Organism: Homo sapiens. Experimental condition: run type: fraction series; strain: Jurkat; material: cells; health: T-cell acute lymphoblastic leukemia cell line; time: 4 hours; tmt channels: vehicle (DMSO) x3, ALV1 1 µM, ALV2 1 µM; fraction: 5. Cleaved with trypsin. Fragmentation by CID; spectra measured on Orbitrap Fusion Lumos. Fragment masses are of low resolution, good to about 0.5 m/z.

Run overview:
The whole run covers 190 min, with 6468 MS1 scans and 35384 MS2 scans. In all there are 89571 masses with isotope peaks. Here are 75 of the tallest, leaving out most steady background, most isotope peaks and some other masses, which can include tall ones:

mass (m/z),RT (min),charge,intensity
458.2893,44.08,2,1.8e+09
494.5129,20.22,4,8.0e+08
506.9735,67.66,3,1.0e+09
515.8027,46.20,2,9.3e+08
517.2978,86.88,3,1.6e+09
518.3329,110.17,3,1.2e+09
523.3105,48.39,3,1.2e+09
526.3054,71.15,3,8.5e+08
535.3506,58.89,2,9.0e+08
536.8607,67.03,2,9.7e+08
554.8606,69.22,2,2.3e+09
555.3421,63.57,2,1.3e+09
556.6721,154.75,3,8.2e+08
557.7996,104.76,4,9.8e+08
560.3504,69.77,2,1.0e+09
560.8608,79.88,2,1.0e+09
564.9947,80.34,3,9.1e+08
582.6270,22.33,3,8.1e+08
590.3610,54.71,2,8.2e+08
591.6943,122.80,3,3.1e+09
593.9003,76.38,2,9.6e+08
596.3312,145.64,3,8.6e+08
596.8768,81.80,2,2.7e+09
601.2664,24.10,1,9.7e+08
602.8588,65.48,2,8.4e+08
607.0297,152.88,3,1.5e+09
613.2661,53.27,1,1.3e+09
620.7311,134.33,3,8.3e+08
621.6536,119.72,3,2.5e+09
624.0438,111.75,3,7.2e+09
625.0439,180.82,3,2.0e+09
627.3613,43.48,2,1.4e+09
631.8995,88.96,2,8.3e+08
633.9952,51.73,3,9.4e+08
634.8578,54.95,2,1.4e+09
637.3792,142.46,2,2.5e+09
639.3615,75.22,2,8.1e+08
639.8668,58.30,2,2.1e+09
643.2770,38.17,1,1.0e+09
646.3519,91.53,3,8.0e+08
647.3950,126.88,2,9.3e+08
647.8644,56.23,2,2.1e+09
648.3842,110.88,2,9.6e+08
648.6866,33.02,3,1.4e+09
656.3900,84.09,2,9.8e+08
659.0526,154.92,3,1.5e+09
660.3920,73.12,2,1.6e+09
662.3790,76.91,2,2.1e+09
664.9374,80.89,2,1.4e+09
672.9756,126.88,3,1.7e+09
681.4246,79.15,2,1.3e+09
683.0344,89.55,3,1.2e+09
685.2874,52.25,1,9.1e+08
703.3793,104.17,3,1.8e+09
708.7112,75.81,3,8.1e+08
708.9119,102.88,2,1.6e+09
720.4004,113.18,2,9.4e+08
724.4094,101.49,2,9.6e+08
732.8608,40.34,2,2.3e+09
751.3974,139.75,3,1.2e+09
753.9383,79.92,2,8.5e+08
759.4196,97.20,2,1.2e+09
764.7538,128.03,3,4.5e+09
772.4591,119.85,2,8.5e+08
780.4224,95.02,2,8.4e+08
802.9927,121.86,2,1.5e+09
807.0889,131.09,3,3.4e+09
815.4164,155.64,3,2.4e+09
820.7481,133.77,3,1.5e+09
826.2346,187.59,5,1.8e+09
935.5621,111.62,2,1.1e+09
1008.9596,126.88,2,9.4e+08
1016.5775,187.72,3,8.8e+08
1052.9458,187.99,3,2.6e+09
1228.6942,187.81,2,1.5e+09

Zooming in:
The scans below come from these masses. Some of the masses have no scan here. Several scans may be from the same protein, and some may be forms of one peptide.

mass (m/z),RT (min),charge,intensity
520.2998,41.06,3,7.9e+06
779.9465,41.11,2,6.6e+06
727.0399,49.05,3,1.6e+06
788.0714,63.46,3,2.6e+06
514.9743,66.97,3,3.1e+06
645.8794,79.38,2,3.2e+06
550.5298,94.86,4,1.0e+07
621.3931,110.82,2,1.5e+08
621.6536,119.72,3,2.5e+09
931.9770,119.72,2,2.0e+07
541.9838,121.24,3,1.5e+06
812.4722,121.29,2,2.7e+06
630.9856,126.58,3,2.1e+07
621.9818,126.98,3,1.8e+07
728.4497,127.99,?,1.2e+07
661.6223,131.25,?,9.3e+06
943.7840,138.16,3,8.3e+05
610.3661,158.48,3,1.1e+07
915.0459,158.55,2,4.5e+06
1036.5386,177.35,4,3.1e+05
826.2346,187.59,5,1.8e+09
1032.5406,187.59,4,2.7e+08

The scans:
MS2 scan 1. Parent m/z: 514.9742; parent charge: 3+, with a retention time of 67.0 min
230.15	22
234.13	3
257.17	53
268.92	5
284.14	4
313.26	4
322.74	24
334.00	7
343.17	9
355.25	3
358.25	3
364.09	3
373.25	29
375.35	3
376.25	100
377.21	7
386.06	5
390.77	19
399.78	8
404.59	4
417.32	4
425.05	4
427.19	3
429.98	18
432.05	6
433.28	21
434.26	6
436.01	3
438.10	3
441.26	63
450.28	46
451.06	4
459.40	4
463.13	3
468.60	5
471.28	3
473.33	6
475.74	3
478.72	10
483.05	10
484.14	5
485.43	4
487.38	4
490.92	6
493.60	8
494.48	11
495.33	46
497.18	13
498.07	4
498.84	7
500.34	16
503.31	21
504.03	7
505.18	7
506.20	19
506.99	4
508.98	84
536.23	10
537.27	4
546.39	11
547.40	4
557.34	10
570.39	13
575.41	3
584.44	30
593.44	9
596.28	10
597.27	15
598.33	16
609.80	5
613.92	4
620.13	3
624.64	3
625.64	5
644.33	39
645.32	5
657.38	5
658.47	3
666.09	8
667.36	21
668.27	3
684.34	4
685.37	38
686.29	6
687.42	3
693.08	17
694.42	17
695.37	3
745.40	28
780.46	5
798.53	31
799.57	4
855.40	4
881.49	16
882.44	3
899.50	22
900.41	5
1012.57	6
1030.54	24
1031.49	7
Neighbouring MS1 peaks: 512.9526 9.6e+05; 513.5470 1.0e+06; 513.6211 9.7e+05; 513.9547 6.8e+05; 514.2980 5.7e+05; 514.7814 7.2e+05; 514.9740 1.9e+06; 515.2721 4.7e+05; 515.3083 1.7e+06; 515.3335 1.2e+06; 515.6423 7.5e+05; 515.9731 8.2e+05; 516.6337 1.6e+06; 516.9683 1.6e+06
Call: (tmt)-SLPASITMHK(tmt)
Confidence: near certain, 99%
Ions assigned: y1 376.25 | y2 2+ 257.17 | y3 644.33 | y3 2+ 322.74 | y4 745.40 | y4 2+ 373.25 | y5 2+ 429.98 | y6 2+ 473.33 | y8 2+ 557.34 | y9 2+ 613.92 | b4 598.33 | b5 685.37 | b5 2+ 343.17 | b6 798.53 | b6 2+ 399.78 | b7 899.50 | b7 2+ 450.28 | b8 1030.54 | b9 2+ 584.44 | y1-H2O 358.25 | y2-H2O 495.33 | b5-H2O 667.36 | b6-H2O 780.46 | b6-H2O 2+ 390.77 | b7-H2O 881.49 | b7-H2O 2+ 441.26 | b8-H2O 1012.57 | a4 570.39 | y1 13C 377.21 | y3 13C 645.32 | b5-H2O 13C 668.27 | b5 13C 686.29 | b6 13C 799.57 | b7-H2O 13C 882.44 | b7 13C 900.41 | b8 13C 1031.49

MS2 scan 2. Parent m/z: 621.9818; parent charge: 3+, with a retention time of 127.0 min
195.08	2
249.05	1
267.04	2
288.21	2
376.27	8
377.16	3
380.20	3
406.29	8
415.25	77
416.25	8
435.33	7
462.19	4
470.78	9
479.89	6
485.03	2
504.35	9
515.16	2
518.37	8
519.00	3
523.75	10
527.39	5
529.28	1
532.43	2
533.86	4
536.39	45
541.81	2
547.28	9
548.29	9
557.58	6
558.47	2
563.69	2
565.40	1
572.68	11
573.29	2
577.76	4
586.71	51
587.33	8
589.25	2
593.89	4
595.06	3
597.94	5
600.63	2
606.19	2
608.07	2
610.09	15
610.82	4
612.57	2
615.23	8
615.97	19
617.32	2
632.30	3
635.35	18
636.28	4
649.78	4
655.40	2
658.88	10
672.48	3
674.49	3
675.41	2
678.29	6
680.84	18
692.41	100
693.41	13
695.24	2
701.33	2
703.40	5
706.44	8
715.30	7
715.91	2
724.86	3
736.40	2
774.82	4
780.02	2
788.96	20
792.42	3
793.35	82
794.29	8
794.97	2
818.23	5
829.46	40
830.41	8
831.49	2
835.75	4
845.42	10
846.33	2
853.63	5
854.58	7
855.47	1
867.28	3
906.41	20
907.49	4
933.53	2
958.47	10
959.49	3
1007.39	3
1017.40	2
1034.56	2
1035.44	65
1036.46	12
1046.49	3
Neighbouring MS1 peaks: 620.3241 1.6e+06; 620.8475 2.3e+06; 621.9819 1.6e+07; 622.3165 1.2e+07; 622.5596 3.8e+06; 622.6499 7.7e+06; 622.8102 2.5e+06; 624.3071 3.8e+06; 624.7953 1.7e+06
Call: (tmt)-GEMMDLQ(deam)HGSLFLR
Confidence: near certain, 99%
Ions assigned: y2 288.21 | y3 435.33 | y4 548.29 | y5 635.35 | y6 692.41 | y7 829.46 | y7 2+ 415.25 | y8 958.47 | y8 2+ 479.89 | y9 2+ 536.39 | y10 2+ 593.89 | y12 2+ 724.86 | b3 547.28 | b4 678.29 | b5 793.35 | b6 906.41 | b7 1035.44 | b8 2+ 586.71 | b9 2+ 615.23 | b10 2+ 658.88 | b11 2+ 715.30 | b12 2+ 788.96 | b13 2+ 845.42 | y7-H2O 2+ 406.29 | y8-H2O 2+ 470.78 | prec-H2O 3+ 615.97 | y5 13C 636.28 | y6 13C 693.41 | b5 13C 794.29 | y7 13C 830.41 | b6 13C 907.49 | y8 13C 959.49 | b7 13C 1036.46

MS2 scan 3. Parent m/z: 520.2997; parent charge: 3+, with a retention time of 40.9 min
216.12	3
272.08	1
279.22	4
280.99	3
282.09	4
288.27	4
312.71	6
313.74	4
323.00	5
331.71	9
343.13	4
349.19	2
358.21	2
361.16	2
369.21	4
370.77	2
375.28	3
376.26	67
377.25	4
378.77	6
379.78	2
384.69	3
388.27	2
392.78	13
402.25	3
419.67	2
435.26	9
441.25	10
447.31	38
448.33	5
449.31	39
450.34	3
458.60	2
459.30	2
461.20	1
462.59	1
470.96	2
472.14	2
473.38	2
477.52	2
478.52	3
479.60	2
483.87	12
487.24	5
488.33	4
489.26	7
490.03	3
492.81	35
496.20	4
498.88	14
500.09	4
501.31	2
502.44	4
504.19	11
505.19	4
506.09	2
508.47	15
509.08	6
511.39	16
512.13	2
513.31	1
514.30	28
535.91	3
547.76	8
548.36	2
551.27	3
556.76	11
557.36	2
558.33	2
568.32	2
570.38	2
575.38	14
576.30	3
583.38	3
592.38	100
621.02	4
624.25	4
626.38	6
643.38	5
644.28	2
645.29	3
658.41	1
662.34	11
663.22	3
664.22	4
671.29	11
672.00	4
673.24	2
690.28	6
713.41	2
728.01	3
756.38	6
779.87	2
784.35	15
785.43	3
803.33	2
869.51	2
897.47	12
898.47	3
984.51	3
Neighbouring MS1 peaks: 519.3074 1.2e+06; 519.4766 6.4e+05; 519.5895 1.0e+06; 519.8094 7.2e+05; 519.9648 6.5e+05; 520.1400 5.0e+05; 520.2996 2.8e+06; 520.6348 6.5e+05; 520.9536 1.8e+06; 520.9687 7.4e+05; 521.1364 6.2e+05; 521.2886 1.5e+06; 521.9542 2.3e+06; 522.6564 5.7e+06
Call: (tmt)-QPEEALSQAK(tmt)
Confidence: near certain, 99%
Ions assigned: y1 376.26 | y2 447.31 | y3 575.38 | y4 662.34 | y4 2+ 331.71 | y5 2+ 388.27 | b5 784.35 | b5 2+ 392.78 | b6 897.47 | b6 2+ 449.31 | b7 984.51 | b7 2+ 492.81 | b8 2+ 556.76 | b9 2+ 592.38 | b7-H2O 2+ 483.87 | b8-H2O 2+ 547.76 | prec-H2O 3+ 514.30 | y1 13C 377.25 | y2 13C 448.33 | y3 13C 576.30 | y4 13C 663.22 | b5 13C 785.43 | b6 13C 898.47

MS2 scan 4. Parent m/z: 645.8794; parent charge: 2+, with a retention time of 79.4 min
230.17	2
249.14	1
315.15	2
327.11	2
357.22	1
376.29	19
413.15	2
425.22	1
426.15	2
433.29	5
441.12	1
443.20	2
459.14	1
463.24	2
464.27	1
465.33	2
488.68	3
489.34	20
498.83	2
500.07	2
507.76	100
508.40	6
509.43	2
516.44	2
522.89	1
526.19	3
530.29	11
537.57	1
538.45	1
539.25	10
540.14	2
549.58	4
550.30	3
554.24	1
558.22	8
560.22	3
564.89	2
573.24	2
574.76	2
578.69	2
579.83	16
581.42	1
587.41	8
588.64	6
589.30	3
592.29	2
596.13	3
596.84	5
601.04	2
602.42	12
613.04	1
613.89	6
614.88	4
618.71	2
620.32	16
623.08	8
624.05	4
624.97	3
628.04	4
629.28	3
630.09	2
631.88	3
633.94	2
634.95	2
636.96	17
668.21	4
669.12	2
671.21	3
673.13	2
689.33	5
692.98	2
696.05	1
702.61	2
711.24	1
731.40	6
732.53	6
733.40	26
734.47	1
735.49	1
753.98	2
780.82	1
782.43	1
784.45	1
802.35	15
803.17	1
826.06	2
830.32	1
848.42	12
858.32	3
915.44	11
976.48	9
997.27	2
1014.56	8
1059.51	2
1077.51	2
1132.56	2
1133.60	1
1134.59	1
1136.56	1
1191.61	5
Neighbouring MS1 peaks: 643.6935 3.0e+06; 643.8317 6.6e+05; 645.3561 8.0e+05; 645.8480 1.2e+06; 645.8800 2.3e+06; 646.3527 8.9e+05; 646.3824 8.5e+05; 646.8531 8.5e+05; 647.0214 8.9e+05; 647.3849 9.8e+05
Call: LYPDAEIIK(tmt)
Confidence: near certain, 99%
Ions assigned: y1 376.29 | y2 489.34 | y3 602.42 | y4 731.40 | y7 1014.56 | y7 2+ 507.76 | y8 2+ 589.30 | b5 560.22 | b6 689.33 | b7 802.35 | b8 915.44 | b6-H2O 671.21 | prec-H2O 2+ 636.96 | b7 13C 803.17

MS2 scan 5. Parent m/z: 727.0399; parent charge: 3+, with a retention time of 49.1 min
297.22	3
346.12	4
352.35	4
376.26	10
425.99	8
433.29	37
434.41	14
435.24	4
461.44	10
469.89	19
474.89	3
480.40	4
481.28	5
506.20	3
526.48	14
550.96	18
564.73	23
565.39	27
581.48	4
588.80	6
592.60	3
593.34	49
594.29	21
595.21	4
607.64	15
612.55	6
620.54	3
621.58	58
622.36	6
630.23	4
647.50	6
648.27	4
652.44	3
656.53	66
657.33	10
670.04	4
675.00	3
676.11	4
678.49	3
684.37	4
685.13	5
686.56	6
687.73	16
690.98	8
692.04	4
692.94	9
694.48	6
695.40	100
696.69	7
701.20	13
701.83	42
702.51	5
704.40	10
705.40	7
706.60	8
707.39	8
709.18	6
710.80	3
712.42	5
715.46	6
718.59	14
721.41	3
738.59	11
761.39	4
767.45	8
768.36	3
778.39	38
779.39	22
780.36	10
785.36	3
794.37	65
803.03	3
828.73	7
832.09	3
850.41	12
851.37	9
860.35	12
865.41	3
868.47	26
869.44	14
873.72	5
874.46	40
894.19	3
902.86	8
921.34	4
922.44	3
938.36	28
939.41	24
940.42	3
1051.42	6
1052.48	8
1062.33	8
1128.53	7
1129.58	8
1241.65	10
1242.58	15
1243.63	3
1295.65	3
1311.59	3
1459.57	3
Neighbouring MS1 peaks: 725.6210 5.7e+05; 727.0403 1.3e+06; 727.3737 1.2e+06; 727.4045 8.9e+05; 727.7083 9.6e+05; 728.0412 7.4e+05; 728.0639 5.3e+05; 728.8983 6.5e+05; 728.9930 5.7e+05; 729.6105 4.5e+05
Call: (tmt)-IHTGETPYLC(cam)GQC(cam)GK(tmt)
Confidence: near certain, 99%
Ions assigned: y1 376.26 | y2 433.29 | y3 593.34 | y4 721.41 | y5 778.39 | y6 938.36 | y6 2+ 469.89 | y7 2+ 526.48 | y9 1311.59 | y9 2+ 656.53 | b2 480.40 | b3 581.48 | b5 767.45 | b6 868.47 | b8 1128.53 | b8 2+ 564.73 | b9 1241.65 | b9 2+ 621.58 | b10 2+ 701.83 | b12 2+ 794.37 | b14 2+ 902.86 | y4-NH3 704.40 | y5-NH3 761.39 | y13 2+ or b6-H2O 850.41 | y2 13C 434.41 | y3 13C 594.29 | b5 13C 768.36 | y5 13C 779.39 | b6 13C 869.44

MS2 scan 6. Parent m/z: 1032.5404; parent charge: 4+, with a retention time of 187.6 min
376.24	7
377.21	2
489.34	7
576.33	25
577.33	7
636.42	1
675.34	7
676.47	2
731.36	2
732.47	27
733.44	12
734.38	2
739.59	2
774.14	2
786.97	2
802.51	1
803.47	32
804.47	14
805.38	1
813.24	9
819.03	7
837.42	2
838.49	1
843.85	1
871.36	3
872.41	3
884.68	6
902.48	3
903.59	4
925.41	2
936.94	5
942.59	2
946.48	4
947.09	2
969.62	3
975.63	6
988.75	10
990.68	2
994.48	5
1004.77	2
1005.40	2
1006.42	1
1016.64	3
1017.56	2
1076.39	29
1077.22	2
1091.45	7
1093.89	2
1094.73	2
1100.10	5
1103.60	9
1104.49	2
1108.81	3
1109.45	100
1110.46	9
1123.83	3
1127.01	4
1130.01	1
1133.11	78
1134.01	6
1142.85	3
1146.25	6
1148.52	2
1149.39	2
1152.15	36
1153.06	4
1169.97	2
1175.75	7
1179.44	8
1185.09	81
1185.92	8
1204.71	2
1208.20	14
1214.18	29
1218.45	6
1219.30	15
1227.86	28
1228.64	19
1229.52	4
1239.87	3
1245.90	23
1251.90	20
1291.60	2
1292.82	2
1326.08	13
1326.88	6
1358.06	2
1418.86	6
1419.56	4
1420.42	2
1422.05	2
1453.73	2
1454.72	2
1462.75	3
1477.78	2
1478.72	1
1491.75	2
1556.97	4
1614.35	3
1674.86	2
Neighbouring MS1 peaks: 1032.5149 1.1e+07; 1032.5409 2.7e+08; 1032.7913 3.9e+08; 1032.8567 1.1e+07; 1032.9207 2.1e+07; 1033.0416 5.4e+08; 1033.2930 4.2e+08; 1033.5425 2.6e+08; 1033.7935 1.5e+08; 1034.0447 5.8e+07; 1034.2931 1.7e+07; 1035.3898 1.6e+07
Call: (tmt)-LGVHPLSC(cam)HGWVLGEHGDSSVPVWSGMNVAGVSLK(tmt)
Confidence: near certain, 99%
Ions assigned: y1 376.24 | y2 489.34 | y3 576.33 | y4 675.34 | y5 732.47 | y6 803.47 | y7 902.48 | y8 1016.64 | y10 1204.71 | b12 2+ 786.97 | b21 2+ 1227.86 | b23 2+ 1326.08 | b24 2+ 1418.86 | y1 13C 377.21 | y3 13C 577.33 | y4 13C 676.47 | y6 13C 804.47 | y8 13C 1017.56

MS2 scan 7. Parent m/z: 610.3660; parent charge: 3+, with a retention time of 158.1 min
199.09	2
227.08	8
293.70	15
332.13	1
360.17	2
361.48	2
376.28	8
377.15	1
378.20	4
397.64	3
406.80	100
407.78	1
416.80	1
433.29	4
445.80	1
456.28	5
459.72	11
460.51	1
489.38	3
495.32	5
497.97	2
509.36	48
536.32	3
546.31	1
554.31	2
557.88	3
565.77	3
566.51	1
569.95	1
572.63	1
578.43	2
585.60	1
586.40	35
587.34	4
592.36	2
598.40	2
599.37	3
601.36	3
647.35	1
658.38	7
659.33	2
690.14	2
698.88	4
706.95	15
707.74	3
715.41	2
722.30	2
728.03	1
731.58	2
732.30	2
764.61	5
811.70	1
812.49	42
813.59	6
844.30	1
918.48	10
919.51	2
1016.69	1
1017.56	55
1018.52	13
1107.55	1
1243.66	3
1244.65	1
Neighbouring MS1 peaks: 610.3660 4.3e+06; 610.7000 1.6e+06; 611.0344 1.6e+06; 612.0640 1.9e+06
Call: (tmt)-VDTLPYVPEPIK(tmt)
Confidence: near certain, 99%
Ions assigned: y1 376.28 | y2 489.38 | y3 586.40 | y3 2+ 293.70 | y5 812.49 | y5 2+ 406.80 | y6 2+ 456.28 | b4 658.38 | b5 2+ 378.20 | b6 918.48 | b6 2+ 459.72 | b7 1017.56 | b7 2+ 509.36 | b8 2+ 557.88 | b9 1243.66 | y1 13C 377.15 | y3 13C 587.34 | b4 13C 659.33 | y5 13C 813.59 | b6 13C 919.51 | b7 13C 1018.52 | b9 13C 1244.65

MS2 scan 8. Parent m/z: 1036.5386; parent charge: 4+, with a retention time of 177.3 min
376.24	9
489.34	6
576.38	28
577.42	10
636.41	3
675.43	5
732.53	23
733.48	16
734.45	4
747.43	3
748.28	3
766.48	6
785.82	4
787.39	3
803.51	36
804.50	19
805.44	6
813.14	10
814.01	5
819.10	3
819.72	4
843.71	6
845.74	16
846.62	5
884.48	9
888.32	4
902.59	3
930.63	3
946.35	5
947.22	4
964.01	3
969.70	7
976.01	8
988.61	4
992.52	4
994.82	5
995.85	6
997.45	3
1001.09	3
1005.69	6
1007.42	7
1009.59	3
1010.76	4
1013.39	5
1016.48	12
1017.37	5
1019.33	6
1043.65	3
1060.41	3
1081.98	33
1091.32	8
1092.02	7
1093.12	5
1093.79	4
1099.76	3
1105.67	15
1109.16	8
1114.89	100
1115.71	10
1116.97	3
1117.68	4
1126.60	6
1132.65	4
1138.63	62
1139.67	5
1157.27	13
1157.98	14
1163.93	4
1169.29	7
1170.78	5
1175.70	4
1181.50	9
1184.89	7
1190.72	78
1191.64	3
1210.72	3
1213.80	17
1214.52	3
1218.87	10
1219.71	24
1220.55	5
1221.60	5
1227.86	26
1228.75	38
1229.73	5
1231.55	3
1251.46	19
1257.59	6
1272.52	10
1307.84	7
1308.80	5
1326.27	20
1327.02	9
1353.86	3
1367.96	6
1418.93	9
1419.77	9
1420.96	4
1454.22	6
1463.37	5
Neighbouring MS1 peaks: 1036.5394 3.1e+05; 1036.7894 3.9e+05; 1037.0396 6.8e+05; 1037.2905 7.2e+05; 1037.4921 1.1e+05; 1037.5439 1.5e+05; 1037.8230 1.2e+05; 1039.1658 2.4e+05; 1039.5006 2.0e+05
Compared with scan 6, this peptide measures about 15.99 Da heavier. Shared peaks include that scan's y1, y2, y3, y4, y5, y6, y7 and y8.
Call: (tmt)-LGVHPLSC(cam)HGWVLGEHGDSSVPVWSGM(ox)NVAGVSLK(tmt)
Confidence: near certain, 99%
Ions assigned: y1 376.24 | y2 489.34 | y3 576.38 | y4 675.43 | y5 732.53 | y6 803.51 | y7 902.59 | y8 1016.48 | y11 1307.84 | b4 636.41 | b21 2+ 1227.86 | b24 2+ 1418.93 | b31 3+ 1157.27 | y25-H2O 2+ 1419.77 | y7-H2O or b23 3+ 884.48 | b21-H2O 2+ or b33 3+ 1218.87 | y3 13C 577.42 | y6 13C 804.50 | y8 13C 1017.37 | y11 13C 1308.80

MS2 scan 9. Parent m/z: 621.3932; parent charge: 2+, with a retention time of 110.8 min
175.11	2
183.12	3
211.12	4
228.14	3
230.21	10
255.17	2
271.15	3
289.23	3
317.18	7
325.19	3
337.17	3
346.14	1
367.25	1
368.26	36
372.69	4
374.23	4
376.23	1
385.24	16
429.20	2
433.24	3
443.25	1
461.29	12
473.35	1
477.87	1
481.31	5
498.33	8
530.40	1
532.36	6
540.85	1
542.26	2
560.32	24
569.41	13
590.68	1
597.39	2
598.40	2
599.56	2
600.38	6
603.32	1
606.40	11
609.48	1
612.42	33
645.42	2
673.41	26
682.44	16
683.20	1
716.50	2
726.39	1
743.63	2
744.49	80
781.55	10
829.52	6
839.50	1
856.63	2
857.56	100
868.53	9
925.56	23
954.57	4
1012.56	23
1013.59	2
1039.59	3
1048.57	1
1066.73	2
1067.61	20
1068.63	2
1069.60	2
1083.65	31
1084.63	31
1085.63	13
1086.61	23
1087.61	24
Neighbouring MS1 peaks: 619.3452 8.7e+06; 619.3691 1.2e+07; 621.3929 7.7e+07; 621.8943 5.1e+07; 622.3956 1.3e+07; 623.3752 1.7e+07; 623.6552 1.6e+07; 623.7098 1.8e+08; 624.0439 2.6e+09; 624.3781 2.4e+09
Call: (tmt)-SGSVLALPLR
Confidence: near certain, 99%
Ions assigned: y1 175.11 | y3 385.24 | y4 498.33 | y5 569.41 | y6 682.44 | y7 781.55 | y8 868.53 | y9 925.56 | b1 317.18 | b2 374.23 | b3 461.29 | b4 560.32 | b5 673.41 | b6 744.49 | b7 857.56 | b8 954.57 | b9 1067.61 | y2-NH3 271.15 | y3-NH3 368.26 | y4-NH3 481.31 | b4-H2O 542.26 | a1 289.23 | a3 433.24 | a4 532.36 | a5 645.42 | a6 716.50 | a7 829.52 | a9 1039.59 | prec-H2O 2+ 612.42 | b9 13C 1068.63

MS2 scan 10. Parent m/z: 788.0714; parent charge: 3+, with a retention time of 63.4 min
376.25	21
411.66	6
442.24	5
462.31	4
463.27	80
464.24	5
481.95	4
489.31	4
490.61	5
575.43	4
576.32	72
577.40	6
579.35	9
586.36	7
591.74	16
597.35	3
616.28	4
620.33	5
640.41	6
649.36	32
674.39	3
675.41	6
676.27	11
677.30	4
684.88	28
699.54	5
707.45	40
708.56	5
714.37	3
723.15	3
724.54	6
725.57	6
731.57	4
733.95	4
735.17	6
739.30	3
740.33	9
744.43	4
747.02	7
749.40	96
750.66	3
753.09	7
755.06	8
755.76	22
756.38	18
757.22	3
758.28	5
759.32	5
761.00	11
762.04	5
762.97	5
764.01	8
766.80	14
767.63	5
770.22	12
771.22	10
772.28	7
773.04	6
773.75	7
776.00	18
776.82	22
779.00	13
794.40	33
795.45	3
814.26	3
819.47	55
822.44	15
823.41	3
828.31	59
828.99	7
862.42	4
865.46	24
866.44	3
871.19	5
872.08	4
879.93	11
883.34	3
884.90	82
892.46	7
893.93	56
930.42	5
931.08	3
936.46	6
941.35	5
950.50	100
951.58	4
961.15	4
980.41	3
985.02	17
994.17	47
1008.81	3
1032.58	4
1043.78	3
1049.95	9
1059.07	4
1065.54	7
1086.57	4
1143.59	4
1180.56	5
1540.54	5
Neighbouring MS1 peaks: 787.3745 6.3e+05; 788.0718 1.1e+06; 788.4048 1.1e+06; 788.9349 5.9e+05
Call: (tmt)-LVHQN(deam)SASDDAEASMISK(tmt)
Confidence: toss-up, 60%
Runners-up: (tmt)-LVHQ(deam)NSASDDAEASMISK(tmt) (toss-up, 40%)
The site of the modification is ambiguous.
Ions assigned for the first candidate: y1 376.25 | y2 463.27 | y3 576.32 | y5 794.40 | y6 865.46 | y8 1065.54 | y9 1180.56 | b2 442.24 | b3 579.35 | b5 822.44 | b7 980.41 | b9 2+ 591.74 | b10 2+ 649.36 | b11 2+ 684.88 | b12 2+ 749.40 | b15 2+ 893.93 | b16 2+ 950.50 | b17 2+ 994.17 | b12-H2O 2+ 740.33 | b13-H2O 2+ 776.00 | b15-H2O 2+ 884.90 | b17-H2O 2+ 985.02 | b11-NH3 2+ or b11-H2O 2+ 676.27 | b4 or y4 707.45 | b14-H2O 2+ or y14-H2O 2+ 819.47 | y14 2+ or b14 2+ 828.31 | y2 13C 464.24 | y3 13C 577.40 | y5 13C 795.45 | b5 13C 823.41 | y6 13C 866.44

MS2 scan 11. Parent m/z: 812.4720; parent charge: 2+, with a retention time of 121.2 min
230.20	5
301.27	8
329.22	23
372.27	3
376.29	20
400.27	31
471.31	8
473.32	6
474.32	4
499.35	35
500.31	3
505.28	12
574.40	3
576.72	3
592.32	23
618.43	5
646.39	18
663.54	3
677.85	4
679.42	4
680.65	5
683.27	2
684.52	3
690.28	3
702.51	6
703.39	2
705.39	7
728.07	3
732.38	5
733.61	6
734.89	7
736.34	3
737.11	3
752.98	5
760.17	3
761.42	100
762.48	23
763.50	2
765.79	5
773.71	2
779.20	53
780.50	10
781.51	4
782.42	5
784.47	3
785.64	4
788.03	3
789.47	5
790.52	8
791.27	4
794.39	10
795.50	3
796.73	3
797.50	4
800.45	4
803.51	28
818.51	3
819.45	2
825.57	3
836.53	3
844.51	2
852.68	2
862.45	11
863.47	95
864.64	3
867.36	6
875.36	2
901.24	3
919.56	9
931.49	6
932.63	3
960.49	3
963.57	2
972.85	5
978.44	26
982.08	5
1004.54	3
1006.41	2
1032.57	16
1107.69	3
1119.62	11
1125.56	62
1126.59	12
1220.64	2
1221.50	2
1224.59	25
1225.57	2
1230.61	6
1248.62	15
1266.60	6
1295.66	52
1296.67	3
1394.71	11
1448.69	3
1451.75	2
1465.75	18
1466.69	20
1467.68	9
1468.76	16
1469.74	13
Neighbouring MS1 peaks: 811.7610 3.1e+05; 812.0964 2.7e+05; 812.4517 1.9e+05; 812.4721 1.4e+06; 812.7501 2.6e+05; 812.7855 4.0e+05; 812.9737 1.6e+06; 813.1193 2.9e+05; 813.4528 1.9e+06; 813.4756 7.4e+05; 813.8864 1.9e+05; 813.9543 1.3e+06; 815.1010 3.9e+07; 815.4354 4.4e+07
Call: (tmt)-VAVFDTGLSEK(tmt)
Confidence: near certain, 99%
Ions assigned: y1 376.29 | y2 505.28 | y3 592.32 | y4 705.39 | y5 762.48 | y6 863.47 | y7 978.44 | y8 1125.56 | y9 1224.59 | y10 1295.66 | b1 329.22 | b2 400.27 | b3 499.35 | b4 646.39 | b5 761.42 | b6 862.45 | b7 919.56 | b8 1032.57 | b9 1119.62 | b10 1248.62 | y3-H2O 574.40 | y7-H2O 960.49 | b6-H2O 844.51 | b10-H2O 1230.61 | a1 301.27 | a2 372.27 | a3 471.31 | a4 618.43 | a8 1004.54 | a10 1220.64 | prec-H2O 2+ 803.51 | b3 13C 500.31 | y5 13C 763.50 | y6 13C 864.64 | y8 13C 1126.59 | y9 13C 1225.57 | y10 13C 1296.67

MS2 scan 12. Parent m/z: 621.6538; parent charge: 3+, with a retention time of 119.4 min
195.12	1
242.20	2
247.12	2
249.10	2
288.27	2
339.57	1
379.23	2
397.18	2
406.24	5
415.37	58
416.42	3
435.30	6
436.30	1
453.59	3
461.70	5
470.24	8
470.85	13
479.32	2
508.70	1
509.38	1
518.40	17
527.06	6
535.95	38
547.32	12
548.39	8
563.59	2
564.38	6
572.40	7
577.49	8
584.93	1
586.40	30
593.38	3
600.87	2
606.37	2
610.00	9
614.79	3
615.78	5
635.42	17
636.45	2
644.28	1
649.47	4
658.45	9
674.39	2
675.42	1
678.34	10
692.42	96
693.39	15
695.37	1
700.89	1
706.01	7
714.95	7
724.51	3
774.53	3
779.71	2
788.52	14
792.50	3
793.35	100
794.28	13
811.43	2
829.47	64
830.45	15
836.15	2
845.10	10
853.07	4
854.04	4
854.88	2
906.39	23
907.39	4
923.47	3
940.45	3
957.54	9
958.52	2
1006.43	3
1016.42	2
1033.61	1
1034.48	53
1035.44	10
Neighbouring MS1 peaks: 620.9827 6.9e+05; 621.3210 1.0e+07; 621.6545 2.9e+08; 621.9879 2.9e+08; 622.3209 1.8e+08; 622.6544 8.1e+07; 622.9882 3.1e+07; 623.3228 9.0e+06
Relative to scan 2, this peptide measures about 0.98 Da lighter. Recurring here: scan 2's b13 2+, y3, y5, y6, y7, y7 2+, y9 2+ and y12 2+.
Call: (tmt)-GEMMDLQHGSLFLR
Confidence: near certain, 99%
Ions assigned: y3 435.30 | y5 635.42 | y6 692.42 | y7 829.47 | y7 2+ 415.37 | y8 957.54 | y9 2+ 535.95 | y10 2+ 593.38 | y12 2+ 724.51 | b3 547.32 | b4 678.34 | b5 793.35 | b6 906.39 | b7 1034.48 | b8 2+ 586.40 | b9 2+ 614.79 | b10 2+ 658.45 | b11 2+ 714.95 | b12 2+ 788.52 | b13 2+ 845.10 | y6-H2O 674.39 | y7-H2O 811.43 | y7-H2O 2+ 406.24 | y8-H2O 2+ 470.24 | b8-H2O 2+ 577.49 | y3 13C 436.30 | y5 13C 636.45 | y6-H2O 13C 675.42 | y6 13C 693.39 | b5 13C 794.28 | y7 13C 830.45 | b6 13C 907.39 | y8 13C 958.52 | b7 13C 1035.44

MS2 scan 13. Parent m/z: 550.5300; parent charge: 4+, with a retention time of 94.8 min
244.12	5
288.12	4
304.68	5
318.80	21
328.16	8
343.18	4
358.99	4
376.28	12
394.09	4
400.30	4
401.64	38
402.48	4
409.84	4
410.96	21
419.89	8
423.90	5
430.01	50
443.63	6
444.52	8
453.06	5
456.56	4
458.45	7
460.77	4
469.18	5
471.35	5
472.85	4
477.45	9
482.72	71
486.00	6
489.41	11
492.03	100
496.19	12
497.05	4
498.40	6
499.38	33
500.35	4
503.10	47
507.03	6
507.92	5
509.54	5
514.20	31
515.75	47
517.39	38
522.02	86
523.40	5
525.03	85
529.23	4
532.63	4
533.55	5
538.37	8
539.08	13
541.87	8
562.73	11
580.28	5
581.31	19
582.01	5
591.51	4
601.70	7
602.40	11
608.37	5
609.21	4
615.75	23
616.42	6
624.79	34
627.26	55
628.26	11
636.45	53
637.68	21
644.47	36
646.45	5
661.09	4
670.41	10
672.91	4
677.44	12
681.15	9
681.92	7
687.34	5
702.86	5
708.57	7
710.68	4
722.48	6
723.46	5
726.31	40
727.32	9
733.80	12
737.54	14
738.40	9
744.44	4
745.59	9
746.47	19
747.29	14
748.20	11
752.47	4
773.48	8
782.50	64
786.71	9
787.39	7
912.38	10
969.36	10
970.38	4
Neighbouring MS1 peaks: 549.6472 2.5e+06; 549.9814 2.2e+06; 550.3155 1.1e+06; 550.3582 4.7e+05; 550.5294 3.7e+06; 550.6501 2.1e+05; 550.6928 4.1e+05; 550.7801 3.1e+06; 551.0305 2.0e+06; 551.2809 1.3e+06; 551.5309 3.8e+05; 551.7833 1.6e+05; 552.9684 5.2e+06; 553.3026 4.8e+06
Call: (tmt)-LGVHPLSC(cam)HGWVLGEHGD
Confidence: near certain, 99%
Ions assigned: y3 328.16 | y5 514.20 | y6 627.26 | y7 726.31 | y8 912.38 | y9 969.36 | y12 2+ 677.44 | y13 2+ 733.80 | y14 2+ 782.50 | y14 3+ 522.02 | b1 343.18 | b2 400.30 | b3 499.38 | b4 636.45 | b4 2+ 318.80 | b9 2+ 615.75 | b10 2+ 644.47 | b10 3+ 430.01 | b11 2+ 737.54 | b11 3+ 492.03 | b12 3+ 525.03 | y5-H2O 496.19 | y14-H2O 2+ 773.48 | a3 471.35 | b15 3+ or y11-H2O 2+ 624.79 | y5-H2O 13C 497.05 | b3 13C 500.35 | y6 13C 628.26 | y7 13C 727.32 | y9 13C 970.38

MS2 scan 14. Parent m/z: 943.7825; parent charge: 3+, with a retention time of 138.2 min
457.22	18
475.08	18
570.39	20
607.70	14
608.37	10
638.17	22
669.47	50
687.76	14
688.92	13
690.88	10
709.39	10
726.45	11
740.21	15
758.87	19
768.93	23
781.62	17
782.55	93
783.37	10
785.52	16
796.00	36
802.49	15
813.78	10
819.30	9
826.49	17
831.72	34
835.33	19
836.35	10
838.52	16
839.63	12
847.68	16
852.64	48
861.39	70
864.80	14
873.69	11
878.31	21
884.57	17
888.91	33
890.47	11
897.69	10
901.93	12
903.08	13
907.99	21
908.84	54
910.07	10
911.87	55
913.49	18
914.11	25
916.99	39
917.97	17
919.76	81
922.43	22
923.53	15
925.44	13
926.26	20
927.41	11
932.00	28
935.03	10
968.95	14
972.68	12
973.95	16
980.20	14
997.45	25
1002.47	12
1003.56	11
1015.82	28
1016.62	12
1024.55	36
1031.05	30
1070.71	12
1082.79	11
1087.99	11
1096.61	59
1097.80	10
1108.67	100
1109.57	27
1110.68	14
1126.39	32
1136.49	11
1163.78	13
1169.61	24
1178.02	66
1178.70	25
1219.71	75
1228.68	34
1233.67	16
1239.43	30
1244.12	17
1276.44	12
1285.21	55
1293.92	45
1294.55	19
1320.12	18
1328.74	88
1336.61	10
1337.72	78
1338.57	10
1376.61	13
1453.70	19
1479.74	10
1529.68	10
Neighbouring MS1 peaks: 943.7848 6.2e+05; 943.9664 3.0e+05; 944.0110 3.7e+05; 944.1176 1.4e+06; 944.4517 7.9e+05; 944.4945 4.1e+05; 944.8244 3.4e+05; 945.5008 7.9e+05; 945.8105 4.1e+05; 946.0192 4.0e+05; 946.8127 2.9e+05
Call: (tmt)-LGGIVLPNDGQC(cam)HLENNMYTMSH
Confidence: near certain, 99%
Ions assigned: y4 475.08 | y5 638.17 | y8 997.45 | y9 1126.39 | y10 1239.43 | y11 1376.61 | y12 2+ 768.93 | y14 2+ 861.39 | y17 2+ 1024.55 | y22 2+ 1244.12 | b4 570.39 | b5 669.47 | b6 782.55 | b9 1108.67 | b12 1453.70 | b13 2+ 796.00 | b14 2+ 852.64 | b15 2+ 916.99 | b16 2+ 973.95 | b17 2+ 1031.05 | b18 2+ 1096.61 | b19 2+ 1178.02 | b20 2+ 1228.68 | b22 2+ 1337.72 | b20-H2O 2+ 1219.71 | b21-H2O 2+ 1285.21 | b22-H2O 2+ 1328.74 | b3 or y4-H2O 457.22 | b21 2+ or b11 1293.92 | b6 13C 783.37 | b9 13C 1109.57

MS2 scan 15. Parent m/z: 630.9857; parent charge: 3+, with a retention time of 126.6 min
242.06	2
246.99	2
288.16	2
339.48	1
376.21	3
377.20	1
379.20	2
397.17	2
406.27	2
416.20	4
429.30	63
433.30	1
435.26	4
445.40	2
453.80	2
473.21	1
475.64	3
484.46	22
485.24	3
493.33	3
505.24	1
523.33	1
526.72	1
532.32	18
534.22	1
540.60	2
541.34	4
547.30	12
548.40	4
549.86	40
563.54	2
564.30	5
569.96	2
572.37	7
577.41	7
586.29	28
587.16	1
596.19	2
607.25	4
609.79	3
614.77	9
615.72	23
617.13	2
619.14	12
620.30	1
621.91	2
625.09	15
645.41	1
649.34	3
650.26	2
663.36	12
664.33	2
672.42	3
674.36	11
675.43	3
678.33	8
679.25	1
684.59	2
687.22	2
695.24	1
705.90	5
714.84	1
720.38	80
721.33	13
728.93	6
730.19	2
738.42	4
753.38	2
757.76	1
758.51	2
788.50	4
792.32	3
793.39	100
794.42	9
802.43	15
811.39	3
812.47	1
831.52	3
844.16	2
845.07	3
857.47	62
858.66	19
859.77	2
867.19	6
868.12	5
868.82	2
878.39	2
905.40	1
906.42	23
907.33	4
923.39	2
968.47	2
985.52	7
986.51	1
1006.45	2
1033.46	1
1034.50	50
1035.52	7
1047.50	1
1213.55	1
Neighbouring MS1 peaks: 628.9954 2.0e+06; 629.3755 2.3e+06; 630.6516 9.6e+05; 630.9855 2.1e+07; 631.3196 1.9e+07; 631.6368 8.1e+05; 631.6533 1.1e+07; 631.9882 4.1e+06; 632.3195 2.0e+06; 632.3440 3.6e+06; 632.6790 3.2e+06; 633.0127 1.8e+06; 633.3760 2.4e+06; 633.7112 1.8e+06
Relative to scan 12, this peptide measures about 28.00 Da heavier. Shared peaks include scan 12's b3, b4, b5, b6, b7, b8 2+, b9 2+ and y3. Shifted by that mass, divided by the ion's charge: scan 12's b10 2+ to 672.42, b11 2+ to 728.93, b12 2+ to 802.43, y5 to 663.36, y6 to 720.38.
Call: (tmt)-GEMMDLQHGS(fo)LFLR
Confidence: very likely, 90%
Ions assigned: y3 435.26 | y5 663.36 | y6 720.38 | y7 857.47 | y7 2+ 429.30 | y8 985.52 | y8 2+ 493.33 | y9 2+ 549.86 | y10 2+ 607.25 | y12 2+ 738.42 | b2 416.20 | b3 547.30 | b4 678.33 | b5 793.39 | b6 906.42 | b7 1034.50 | b8 2+ 586.29 | b9 2+ 614.77 | b10 2+ 672.42 | b11 2+ 728.93 | b12 2+ 802.43 | y8-NH3 968.47 | y8-H2O 2+ 484.46 | prec-H2O 3+ 625.09 | y5 13C 664.33 | b4 13C 679.25 | y6 13C 721.33 | b5 13C 794.42 | y7 13C 858.66 | b6 13C 907.33 | y8 13C 986.51 | b7 13C 1035.52

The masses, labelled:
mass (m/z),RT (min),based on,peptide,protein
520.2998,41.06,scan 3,(tmt)-QPEEALSQAK(tmt),NSD3
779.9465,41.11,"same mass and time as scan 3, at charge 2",(tmt)-QPEEALSQAK(tmt),NSD3
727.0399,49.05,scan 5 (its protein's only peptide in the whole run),(tmt)-IHTGETPYLC(cam)GQC(cam)GK(tmt),ZNF32 (rests on one peptide)
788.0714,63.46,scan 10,(tmt)-LVHQN(deam)SASDDAEASMISK(tmt) (site uncertain),CUL1
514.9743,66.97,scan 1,(tmt)-SLPASITMHK(tmt),NSD3
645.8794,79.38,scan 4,LYPDAEIIK(tmt),NSD3
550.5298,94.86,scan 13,(tmt)-LGVHPLSC(cam)HGWVLGEHGD,LDHA
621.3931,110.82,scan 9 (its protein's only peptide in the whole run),(tmt)-SGSVLALPLR,RIOX1 (rests on one peptide)
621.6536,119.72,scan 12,(tmt)-GEMMDLQHGSLFLR,LDHA
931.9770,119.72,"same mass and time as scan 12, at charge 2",(tmt)-GEMMDLQHGSLFLR,LDHA
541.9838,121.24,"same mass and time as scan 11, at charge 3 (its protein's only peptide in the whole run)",(tmt)-VAVFDTGLSEK(tmt),MBTPS1 (rests on one peptide)
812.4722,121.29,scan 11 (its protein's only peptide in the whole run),(tmt)-VAVFDTGLSEK(tmt),MBTPS1 (rests on one peptide)
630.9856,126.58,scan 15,(tmt)-GEMMDLQHGS(fo)LFLR,LDHA
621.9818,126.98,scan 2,(tmt)-GEMMDLQ(deam)HGSLFLR,LDHA
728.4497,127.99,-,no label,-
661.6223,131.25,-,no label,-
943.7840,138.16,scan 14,(tmt)-LGGIVLPNDGQC(cam)HLENNMYTMSH,ITGB1
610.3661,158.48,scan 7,(tmt)-VDTLPYVPEPIK(tmt),AHCTF1
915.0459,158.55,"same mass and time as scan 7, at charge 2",(tmt)-VDTLPYVPEPIK(tmt),AHCTF1
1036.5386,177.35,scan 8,(tmt)-LGVHPLSC(cam)HGWVLGEHGDSSVPVWSGM(ox)NVAGVSLK(tmt),LDHA
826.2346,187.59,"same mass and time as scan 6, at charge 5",(tmt)-LGVHPLSC(cam)HGWVLGEHGDSSVPVWSGMNVAGVSLK(tmt),LDHA
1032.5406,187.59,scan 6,(tmt)-LGVHPLSC(cam)HGWVLGEHGDSSVPVWSGMNVAGVSLK(tmt),LDHA

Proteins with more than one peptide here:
- Scans 1, 3 and 4: 3 peptides of Histone-lysine N-methyltransferase NSD3 (NSD3, Q9BZ95). These scans cover residues 398-407, 478-487 and 1143-1151 of its 1437 residues.
- Scans 2, 6, 8, 12, 13 and 15: 3 peptides of L-lactate dehydrogenase A chain (LDHA, P00338). These scans cover residues 60-73 and 178-212 of its 332 residues.